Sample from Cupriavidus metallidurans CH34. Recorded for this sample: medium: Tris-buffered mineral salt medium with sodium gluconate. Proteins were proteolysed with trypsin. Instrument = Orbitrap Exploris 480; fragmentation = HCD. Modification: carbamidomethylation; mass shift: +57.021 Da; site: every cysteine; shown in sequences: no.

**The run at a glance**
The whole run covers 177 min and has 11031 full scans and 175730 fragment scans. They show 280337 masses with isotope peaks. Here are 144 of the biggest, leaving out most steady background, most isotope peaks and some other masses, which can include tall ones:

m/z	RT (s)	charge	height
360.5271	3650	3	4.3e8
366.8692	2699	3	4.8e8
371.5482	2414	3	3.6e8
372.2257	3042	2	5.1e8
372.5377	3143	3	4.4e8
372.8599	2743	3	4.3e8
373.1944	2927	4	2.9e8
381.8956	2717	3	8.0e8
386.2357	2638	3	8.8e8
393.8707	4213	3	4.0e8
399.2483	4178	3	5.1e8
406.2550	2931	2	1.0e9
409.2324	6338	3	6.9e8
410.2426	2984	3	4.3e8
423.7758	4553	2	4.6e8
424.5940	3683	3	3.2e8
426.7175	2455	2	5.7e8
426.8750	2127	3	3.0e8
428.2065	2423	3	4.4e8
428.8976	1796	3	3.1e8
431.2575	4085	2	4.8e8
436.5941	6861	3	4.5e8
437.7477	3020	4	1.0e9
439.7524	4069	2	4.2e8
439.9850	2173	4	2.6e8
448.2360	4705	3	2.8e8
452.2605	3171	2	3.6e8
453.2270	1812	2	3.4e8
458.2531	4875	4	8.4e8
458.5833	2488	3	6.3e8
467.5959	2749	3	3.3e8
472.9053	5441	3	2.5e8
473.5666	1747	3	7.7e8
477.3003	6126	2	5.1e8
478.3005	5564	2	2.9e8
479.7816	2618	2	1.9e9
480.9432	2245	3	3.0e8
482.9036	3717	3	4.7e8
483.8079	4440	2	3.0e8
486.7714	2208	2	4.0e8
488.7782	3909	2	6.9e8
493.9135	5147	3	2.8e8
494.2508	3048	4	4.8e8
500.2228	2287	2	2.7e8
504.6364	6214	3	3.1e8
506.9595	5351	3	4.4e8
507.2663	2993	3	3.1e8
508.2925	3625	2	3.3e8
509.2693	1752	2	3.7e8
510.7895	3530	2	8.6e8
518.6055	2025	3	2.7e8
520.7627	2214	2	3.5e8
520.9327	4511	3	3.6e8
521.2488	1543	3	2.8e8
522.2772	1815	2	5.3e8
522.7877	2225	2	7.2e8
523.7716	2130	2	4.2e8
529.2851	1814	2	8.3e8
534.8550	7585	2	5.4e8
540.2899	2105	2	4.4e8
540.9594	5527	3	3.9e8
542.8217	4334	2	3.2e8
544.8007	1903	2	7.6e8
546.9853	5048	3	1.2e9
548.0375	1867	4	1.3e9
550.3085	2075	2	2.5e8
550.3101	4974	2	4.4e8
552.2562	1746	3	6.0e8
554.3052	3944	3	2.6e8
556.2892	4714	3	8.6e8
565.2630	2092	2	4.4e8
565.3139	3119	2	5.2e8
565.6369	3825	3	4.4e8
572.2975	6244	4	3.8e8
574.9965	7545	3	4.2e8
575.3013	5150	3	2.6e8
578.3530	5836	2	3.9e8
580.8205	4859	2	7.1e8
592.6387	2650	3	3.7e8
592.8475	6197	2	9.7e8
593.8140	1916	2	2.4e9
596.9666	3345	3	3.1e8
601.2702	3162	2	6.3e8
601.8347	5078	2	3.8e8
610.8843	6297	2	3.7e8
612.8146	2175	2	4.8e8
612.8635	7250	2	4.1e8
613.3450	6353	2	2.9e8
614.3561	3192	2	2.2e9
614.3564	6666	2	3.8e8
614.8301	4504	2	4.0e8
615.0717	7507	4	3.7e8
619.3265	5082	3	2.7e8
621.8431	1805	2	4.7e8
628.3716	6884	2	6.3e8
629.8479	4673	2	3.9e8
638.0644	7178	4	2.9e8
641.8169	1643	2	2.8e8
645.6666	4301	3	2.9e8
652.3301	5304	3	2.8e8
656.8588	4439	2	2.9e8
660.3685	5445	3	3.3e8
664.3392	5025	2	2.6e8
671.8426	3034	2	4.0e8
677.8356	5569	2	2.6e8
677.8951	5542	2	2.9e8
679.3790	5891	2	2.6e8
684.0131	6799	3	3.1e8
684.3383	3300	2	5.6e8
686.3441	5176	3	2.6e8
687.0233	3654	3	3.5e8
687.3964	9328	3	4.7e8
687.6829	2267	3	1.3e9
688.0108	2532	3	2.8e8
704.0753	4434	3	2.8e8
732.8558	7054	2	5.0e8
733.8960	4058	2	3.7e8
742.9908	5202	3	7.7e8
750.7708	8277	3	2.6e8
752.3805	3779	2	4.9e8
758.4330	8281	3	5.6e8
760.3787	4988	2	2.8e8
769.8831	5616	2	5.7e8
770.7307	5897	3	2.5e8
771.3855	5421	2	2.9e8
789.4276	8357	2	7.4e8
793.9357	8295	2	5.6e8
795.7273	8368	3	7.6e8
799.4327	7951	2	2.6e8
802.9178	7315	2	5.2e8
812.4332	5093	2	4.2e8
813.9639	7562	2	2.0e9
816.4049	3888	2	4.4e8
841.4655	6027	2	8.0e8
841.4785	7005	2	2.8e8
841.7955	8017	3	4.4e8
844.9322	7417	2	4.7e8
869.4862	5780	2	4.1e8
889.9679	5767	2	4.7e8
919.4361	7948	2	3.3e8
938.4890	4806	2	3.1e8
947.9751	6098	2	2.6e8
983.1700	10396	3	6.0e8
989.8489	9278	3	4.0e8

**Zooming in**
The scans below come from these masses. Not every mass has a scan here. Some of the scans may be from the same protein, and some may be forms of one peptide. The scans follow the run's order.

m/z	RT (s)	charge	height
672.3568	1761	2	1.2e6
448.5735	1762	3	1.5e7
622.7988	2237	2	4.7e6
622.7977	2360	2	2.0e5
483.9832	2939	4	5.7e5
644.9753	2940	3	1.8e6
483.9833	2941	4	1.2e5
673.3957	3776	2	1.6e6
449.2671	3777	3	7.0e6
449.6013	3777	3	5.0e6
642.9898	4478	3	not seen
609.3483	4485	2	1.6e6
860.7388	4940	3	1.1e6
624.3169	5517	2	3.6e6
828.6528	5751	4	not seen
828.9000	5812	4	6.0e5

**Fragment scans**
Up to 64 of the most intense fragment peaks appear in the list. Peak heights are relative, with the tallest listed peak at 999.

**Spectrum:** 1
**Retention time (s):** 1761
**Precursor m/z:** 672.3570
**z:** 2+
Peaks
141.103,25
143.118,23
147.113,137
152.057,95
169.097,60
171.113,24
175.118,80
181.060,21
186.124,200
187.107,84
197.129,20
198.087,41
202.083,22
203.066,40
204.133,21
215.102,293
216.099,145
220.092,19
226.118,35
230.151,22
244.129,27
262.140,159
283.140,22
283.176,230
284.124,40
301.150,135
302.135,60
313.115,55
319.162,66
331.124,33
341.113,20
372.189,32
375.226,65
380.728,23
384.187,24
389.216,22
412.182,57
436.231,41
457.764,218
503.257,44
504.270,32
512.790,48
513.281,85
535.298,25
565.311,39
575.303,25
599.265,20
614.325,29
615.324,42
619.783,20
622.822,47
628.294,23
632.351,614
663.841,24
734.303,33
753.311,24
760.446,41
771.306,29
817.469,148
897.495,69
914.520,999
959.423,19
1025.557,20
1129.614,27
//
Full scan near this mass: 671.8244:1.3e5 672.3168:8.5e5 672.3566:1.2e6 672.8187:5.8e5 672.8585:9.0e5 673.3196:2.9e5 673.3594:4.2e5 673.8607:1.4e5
Suggested sequence: VDSQPGKPVFNR 99%
Source protein: Glutamine--tRNA ligase (glnS, Q1LQ72)
Fragment annotation:
y1 175.118
int GK 186.124
a2 187.107
int PV 197.129
int SQ-H2O 198.087
int DS 203.066
b2 215.102
int SQ 216.099
int QP 226.118
int QPG 283.140
int PGK 283.176
b3-H2O 284.124
b3 302.135
int DSQ-H2O 313.115
int DSQ 331.124
y6++ 380.728
b4-H2O 412.182
y3 436.231
y8++ 457.764
y9-NH3++ 513.281
y4 535.298
y10++ 565.311
y5-NH3 615.324
y11++ 622.822
y5 632.351
parent-NH3++ 663.841
y6 760.446
y7 817.469
y8-NH3 897.495
y8 914.520
y9-NH3 1025.557
y10 1129.614

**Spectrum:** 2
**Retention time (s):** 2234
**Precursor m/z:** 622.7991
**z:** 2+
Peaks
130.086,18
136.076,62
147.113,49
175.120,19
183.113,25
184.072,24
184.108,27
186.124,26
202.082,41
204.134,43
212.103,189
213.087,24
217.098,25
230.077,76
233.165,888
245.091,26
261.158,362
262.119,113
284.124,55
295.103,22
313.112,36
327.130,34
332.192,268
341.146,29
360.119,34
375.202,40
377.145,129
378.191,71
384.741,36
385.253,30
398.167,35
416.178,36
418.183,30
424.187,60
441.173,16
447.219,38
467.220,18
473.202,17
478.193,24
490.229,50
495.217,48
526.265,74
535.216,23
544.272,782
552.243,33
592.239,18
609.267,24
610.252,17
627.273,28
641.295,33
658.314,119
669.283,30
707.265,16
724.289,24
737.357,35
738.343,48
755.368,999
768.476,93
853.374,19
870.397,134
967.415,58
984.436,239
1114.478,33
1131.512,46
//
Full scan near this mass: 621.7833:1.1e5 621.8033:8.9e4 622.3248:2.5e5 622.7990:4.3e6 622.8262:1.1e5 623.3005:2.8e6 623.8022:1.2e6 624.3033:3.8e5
Suggested sequence: LFNDPNPDAGGK 99%
Source protein: Glutamine--tRNA ligase (glnS, Q1LQ72)
Fragment annotation:
y1-NH3 130.086
y1 147.113
int PN-CO 184.108
y2-H2O 186.124
int ND-CO 202.082
y2 204.134
int PN 212.103
int DP 213.087
int ND 230.077
a2 233.165
b2 261.158
int FN 262.119
int PDA 284.124
int NDP 327.130
y4 332.192
int PDAG 341.146
b3 375.202
int FND 377.145
y8++ 378.191
int NPDA 398.167
int NDPN 441.173
y5 447.219
b4-NH3 473.202
b4 490.229
int PNPDA 495.217
y6-H2O 526.265
y6 544.272
int PNPDAG 552.243
y7 658.314
y8-H2O 737.357
y8-NH3 738.343
y8 755.368
y9-NH3 853.374
y9 870.397
b9-NH3 967.415
b9 984.436
y11-NH3 1114.478
y11 1131.512

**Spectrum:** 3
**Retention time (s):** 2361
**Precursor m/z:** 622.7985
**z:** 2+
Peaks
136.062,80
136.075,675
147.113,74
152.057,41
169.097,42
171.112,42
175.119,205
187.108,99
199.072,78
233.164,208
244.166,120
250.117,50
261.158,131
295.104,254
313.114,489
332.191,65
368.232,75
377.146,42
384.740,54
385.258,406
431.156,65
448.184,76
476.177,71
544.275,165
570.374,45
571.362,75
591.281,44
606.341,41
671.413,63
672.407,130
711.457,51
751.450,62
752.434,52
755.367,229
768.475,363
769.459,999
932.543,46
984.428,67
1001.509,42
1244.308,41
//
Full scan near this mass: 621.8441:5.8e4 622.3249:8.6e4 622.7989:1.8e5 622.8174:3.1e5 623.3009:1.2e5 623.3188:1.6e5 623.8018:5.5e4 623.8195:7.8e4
Same precursor as scan 2, but 2 min later. Recurring here: scan 2's b2, b9, y1, y4, y6 and y8.
Suggested sequence: LFNDPNPDAGGK 99%
Source protein: Glutamine--tRNA ligase (glnS, Q1LQ72)
Fragment annotation:
y1 147.113
y2-NH3 187.108
a2 233.164
b2 261.158
y4 332.191
y6 544.275
y8 755.367
b9 984.428

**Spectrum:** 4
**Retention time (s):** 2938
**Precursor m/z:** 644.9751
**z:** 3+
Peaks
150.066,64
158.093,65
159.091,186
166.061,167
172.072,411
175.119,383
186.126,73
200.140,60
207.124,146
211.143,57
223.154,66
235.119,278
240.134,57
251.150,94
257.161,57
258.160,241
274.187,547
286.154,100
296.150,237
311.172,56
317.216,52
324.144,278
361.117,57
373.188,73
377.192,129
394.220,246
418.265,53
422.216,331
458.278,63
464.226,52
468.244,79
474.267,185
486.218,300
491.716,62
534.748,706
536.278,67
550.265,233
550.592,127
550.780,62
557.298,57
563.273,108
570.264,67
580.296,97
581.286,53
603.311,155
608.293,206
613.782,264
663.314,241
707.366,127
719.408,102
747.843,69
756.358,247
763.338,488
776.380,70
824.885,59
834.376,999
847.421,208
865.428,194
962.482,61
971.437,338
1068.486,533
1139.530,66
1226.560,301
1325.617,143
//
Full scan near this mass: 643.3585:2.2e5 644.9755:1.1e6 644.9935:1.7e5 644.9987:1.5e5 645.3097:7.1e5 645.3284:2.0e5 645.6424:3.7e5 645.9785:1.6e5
Suggested sequence: GNIHWVSAPHACEAEVR 99%
Source protein: Glutamine--tRNA ligase (glnS, Q1LQ72)
Fragment annotation:
y1-NH3 158.093
imm W 159.091
b2 172.072
y1 175.119
int PH-CO 207.124
int IH-CO 223.154
int PH 235.119
int IH 251.150
a3 257.161
int WV-CO 258.160
y2 274.187
int WV 286.154
int HW-CO 296.150
int HW 324.144
int ACE 361.117
int WVS 373.188
int APHA 377.192
a4 394.220
b4 422.216
y4 474.267
y8++ 486.218
y9++ 534.748
y10++ 570.264
a5 580.296
y5 603.311
b5 608.293
y11++ 613.782
y12++ 663.314
b6 707.366
y13-NH3++ 747.843
y13++ 756.358
y6 763.338
b7-H2O 776.380
y14++ 824.885
y7 834.376
b8-H2O 847.421
b8 865.428
b9 962.482
y8 971.437
y9 1068.486
y10 1139.530
y11 1226.560
y12 1325.617

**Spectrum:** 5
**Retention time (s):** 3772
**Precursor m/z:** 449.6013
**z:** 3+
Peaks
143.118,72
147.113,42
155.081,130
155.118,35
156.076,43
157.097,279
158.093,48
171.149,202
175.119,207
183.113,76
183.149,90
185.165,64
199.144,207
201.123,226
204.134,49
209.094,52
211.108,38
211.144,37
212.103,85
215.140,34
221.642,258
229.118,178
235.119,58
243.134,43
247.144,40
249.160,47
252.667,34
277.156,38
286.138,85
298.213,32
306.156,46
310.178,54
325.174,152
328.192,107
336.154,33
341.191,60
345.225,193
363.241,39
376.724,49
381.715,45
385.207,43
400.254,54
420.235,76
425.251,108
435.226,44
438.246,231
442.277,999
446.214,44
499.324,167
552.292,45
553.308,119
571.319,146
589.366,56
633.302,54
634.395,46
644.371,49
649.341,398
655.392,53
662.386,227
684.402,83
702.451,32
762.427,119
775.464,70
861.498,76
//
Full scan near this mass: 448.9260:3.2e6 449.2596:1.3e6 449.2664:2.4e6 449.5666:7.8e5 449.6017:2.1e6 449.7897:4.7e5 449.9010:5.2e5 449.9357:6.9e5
Suggested sequence: KVVTAYLEPGLR at M+1 99%
Source protein: Glutamine--tRNA ligase (glnS, Q1LQ72)
Fragment annotation:
int PG 155.081
b3-H2O++ 155.118
y1-NH3 158.093
int VV-CO 171.149
y1 175.119
int VT-H2O 183.113
int VV 199.144
int VT 201.123
b2-NH3 211.144
int LE-CO 215.140
y4++ 221.642
int LE 243.134
y5-H2O++ 277.156
int TAY 336.154
y3 345.225
y4-NH3 425.251
int VTAY 435.226
y4 442.277
b5 499.324
y5-H2O 553.308
y5 571.319
a6 634.395
b6-H2O 644.371
b6 662.386
y6 684.402
b7 775.464

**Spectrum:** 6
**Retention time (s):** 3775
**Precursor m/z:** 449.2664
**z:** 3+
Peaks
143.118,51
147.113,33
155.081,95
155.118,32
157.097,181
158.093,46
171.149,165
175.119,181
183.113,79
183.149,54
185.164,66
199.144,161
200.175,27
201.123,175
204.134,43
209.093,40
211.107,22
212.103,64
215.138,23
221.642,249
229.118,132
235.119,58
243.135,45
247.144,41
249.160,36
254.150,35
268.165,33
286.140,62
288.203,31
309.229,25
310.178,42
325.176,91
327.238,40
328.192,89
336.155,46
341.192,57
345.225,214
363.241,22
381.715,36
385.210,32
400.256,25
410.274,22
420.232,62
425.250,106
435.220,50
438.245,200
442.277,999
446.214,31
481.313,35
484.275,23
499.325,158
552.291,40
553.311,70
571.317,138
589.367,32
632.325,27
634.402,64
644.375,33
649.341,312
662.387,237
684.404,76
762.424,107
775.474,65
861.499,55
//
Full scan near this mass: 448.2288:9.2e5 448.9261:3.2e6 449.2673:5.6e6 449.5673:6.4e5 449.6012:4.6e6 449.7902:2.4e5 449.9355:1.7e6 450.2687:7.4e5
Suggested sequence: KVVTAYLEPGLR 99%
Source protein: Glutamine--tRNA ligase (glnS, Q1LQ72)
Fragment annotation:
int PG 155.081
b3-H2O++ 155.118
y1-NH3 158.093
int VV-CO 171.149
y1 175.119
int VT-H2O 183.113
int VV 199.144
a2 200.175
int VT 201.123
int LE-CO 215.138
y4++ 221.642
int LE 243.135
int PGL 268.165
y2 288.203
b3-H2O 309.229
b3 327.238
int TAY 336.155
y3 345.225
b4-H2O 410.274
y4-NH3 425.250
int VTAY 435.220
y4 442.277
b5-H2O 481.313
b5 499.325
y5-H2O 553.311
y5 571.317
b6-H2O 644.375
b6 662.387
y6 684.404
b7 775.474
Apparently also in the isolation window: GVEVVVLPNPHGK/3 at m/z 448.93, with y1 147.113, b2 157.097, y2 204.134, b3 286.140, y3 341.192, b4 385.210, y4 438.245, b5 484.275, y5 552.291, y6 649.341, y7 762.424, y8 861.499

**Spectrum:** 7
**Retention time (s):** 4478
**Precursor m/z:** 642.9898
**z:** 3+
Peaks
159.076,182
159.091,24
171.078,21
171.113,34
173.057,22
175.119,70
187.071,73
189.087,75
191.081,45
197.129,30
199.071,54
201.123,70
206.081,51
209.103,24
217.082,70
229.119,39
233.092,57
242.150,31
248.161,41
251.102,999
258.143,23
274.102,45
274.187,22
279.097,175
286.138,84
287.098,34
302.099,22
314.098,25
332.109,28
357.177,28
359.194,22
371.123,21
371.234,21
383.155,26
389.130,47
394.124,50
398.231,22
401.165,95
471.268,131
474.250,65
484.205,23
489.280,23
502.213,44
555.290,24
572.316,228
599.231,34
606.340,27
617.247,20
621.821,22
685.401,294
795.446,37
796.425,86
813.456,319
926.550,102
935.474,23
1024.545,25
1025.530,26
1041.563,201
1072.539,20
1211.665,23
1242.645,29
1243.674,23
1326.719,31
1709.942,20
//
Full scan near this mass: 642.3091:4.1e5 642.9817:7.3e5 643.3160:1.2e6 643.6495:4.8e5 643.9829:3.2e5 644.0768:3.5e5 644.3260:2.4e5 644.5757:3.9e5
Suggested sequence: DADGNVIAVHANYLPETK 90%
Source protein: Glutamine--tRNA ligase (glnS, Q1LQ72)
Fragment annotation:
a2 159.076
b2 187.071
y4-NH3++ 229.119
y2 248.161
a3 274.102
b3 302.099
y3-H2O 359.194
y4 474.250
y11++ 621.821
y8 935.474
y9 1072.539
y11 1242.645

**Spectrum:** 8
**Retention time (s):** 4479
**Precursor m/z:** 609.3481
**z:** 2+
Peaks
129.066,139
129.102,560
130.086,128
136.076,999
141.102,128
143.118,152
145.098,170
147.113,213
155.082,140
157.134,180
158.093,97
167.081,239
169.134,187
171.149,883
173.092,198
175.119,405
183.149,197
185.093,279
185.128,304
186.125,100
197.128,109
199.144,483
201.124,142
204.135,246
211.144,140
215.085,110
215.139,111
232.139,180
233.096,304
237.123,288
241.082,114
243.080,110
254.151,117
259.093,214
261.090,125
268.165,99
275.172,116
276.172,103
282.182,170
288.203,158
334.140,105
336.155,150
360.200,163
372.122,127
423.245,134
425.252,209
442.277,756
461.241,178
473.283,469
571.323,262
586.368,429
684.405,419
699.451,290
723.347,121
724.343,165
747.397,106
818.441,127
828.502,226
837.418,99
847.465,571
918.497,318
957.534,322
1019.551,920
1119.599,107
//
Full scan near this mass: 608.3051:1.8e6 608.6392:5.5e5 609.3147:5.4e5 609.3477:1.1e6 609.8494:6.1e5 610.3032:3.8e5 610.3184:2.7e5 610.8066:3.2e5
Compared with scan 6, the neutral mass is about 128.10 Da lighter. The peaks in common include that scan's y1, y2, y4, y5 and y6. Shifted by that mass: that scan's b3 to 199.144 (b2 here).
Suggested sequence: VVTAYLEPGLR 99%
Source protein: Glutamine--tRNA ligase (glnS, Q1LQ72)
Fragment annotation:
imm Y 136.076
int TA-CO 145.098
int PG 155.082
y1-NH3 158.093
a2 171.149
int TA 173.092
y1 175.119
b2 199.144
int VT 201.124
int PGL 268.165
b3-H2O 282.182
y2 288.203
int TAY 336.155
y4-NH3 425.252
y4 442.277
y5 571.323
y6 684.405
y7 847.465
y8 918.497
y9 1019.551
Apparently also in the isolation window: EMEELILQGR/2 at m/z 609.31, with y2 232.139, b2 261.090, y3 360.200, y4 473.283, y5 586.368, y6 699.451, y8 957.534

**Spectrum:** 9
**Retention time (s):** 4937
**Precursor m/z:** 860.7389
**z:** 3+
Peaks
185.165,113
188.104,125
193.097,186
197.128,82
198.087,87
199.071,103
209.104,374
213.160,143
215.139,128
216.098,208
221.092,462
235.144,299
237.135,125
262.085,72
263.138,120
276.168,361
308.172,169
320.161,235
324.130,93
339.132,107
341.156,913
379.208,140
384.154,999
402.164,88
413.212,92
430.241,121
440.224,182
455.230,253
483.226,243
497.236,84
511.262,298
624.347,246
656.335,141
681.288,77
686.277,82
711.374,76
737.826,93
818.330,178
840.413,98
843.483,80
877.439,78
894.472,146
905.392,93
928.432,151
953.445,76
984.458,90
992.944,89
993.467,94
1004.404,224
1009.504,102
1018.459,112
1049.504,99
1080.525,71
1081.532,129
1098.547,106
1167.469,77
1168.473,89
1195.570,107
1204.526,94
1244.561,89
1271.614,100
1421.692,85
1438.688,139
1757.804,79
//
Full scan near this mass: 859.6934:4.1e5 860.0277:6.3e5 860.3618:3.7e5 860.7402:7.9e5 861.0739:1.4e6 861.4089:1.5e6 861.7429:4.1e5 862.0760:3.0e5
Suggested sequence: YGYVIECTGVDKDADGNVIAVHAN 99%
Source protein: Glutamine--tRNA ligase (glnS, Q1LQ72)
Fragment annotation:
int VI-CO 185.165
a2 193.097
int HA 209.104
int VI 213.160
b2 221.092
int YV-CO 235.144
int VH 237.135
int CT 262.085
int YV 263.138
int AVH 308.172
int GYV 320.161
y3-NH3 324.130
y3 341.156
int AVHA 379.208
b3 384.154
y4 440.224
a4 455.230
b4 483.226
y5 511.262
y6 624.347
y9 894.472
y18++ 928.432
y10 1009.504
y20++ 1049.504
y12 1195.570
y14 1438.688

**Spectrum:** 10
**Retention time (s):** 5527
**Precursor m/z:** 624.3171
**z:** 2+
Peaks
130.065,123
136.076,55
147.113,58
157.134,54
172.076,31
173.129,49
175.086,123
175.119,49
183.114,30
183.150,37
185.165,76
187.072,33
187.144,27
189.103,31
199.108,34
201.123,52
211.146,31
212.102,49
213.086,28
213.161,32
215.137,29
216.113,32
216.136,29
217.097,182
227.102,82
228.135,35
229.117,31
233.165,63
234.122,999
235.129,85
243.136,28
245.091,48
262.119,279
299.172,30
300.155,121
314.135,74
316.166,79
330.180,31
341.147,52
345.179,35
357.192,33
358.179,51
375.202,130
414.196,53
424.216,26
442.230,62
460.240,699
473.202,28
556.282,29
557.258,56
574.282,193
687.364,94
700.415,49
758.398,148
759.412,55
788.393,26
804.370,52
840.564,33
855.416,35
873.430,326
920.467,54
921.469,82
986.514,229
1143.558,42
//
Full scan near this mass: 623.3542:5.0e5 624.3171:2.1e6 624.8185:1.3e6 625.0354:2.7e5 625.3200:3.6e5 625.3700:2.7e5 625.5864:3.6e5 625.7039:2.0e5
Suggested sequence: NFLDALNPESK 99%
Source protein: Glutamine--tRNA ligase (glnS, Q1LQ72)
Fragment annotation:
y1 147.113
int DA 187.072
int PE-CO 199.108
int LD-CO 201.123
int NP 212.102
y2-H2O 216.136
int PE 227.102
int LN 228.135
int LD 229.117
a2 234.122
b2-NH3 245.091
b2 262.119
int ALN 299.172
int LDA 300.155
int PES 314.135
int NPE 341.147
y3-H2O 345.179
b3-H2O 357.192
b3-NH3 358.179
b3 375.202
int DALN 414.196
y4-H2O 442.230
y4 460.240
b4-NH3 473.202
y5-NH3 557.258
y5 574.282
y6 687.364
y7 758.398
b7 788.393
y8-H2O 855.416
y8 873.430
y9 986.514

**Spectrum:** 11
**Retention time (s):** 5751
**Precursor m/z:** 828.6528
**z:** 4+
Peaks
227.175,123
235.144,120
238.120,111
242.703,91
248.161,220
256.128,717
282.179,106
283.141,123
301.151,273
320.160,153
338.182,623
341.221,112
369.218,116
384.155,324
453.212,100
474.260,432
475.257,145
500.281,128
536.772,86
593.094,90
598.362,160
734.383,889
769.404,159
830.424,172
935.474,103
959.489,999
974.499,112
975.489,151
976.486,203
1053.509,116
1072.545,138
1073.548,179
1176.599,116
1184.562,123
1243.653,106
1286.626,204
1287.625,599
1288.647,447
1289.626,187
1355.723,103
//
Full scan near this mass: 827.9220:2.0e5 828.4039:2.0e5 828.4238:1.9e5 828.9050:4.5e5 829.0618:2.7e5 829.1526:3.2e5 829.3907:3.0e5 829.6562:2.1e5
Against scan 9, this peptide measures about 731.39 Da heavier. Recurring here: scan 9's b3. Shifted by that mass: scan 9's y3 to 1072.545 (y9 here), y6 to 1355.723 (y12 here).
Suggested sequence: YGYVIECTGVDKDADGNVIAVHANYLPETK 60%; something else 40%
Source protein: Glutamine--tRNA ligase (glnS, Q1LQ72), if the peptide is right
Fragment annotation:
y2 248.161
b3 384.155
y4 474.260
y9++ 536.772
y8 935.474
y9 1072.545
y9 iso1 1073.548
y12 1355.723

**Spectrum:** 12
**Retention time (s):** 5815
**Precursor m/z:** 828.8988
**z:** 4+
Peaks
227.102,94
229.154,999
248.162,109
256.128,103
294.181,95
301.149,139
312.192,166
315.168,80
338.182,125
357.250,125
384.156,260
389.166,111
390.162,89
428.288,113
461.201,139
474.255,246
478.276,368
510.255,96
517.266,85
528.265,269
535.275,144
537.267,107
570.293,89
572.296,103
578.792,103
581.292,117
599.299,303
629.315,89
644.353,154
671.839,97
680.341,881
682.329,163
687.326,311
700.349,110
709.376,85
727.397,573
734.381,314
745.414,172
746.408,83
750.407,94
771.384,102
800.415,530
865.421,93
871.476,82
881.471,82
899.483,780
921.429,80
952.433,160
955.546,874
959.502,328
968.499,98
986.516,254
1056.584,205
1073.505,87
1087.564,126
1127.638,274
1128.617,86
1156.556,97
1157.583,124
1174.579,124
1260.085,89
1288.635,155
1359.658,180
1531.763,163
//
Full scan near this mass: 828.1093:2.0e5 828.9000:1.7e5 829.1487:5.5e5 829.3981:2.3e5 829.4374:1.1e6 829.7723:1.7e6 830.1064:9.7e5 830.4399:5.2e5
Suggested sequence: YGYVIECTGVDKDADGNVIAVHAN(deam)YLPETK 60%; something else 40%
Source protein: Glutamine--tRNA ligase (glnS, Q1LQ72), if the peptide is right
Fragment annotation:
y2 248.162
b3 384.156
y4 474.255
y9-H2O++ 528.265
y9++ 537.267
y16+++ 581.292
y6 750.407
y7 865.421
y9 1073.505

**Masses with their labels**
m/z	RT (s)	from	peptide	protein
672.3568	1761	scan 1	VDSQPGKPVFNR	glnS
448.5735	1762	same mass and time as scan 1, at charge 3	VDSQPGKPVFNR	glnS
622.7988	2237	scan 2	LFNDPNPDAGGK	glnS
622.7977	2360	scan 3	LFNDPNPDAGGK	glnS
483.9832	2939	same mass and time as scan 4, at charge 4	GNIHWVSAPHACEAEVR	glnS
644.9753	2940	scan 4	GNIHWVSAPHACEAEVR	glnS
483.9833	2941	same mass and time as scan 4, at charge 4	GNIHWVSAPHACEAEVR	glnS
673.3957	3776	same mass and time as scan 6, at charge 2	KVVTAYLEPGLR	glnS
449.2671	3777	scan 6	KVVTAYLEPGLR	glnS
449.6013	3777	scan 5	KVVTAYLEPGLR at M+1	glnS
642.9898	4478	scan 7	DADGNVIAVHANYLPETK	glnS
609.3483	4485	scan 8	VVTAYLEPGLR	glnS
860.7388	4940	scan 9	YGYVIECTGVDKDADGNVIAVHAN	glnS
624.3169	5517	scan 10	NFLDALNPESK	glnS
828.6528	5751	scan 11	YGYVIECTGVDKDADGNVIAVHANYLPETK (uncertain)	glnS, if the peptide is right
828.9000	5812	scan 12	YGYVIECTGVDKDADGNVIAVHAN(deam)YLPETK (uncertain)	glnS, if the peptide is right

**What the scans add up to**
- Scans 1, 2, 3, 4, 5, 6, 7, 8, 9 and 10: 8 peptides of Glutamine--tRNA ligase (glnS, Q1LQ72). These scans cover residues 443-472, 485-501, 506-540 and 561-572 of its 582 residues. Scans 11 and 12 may belong here too.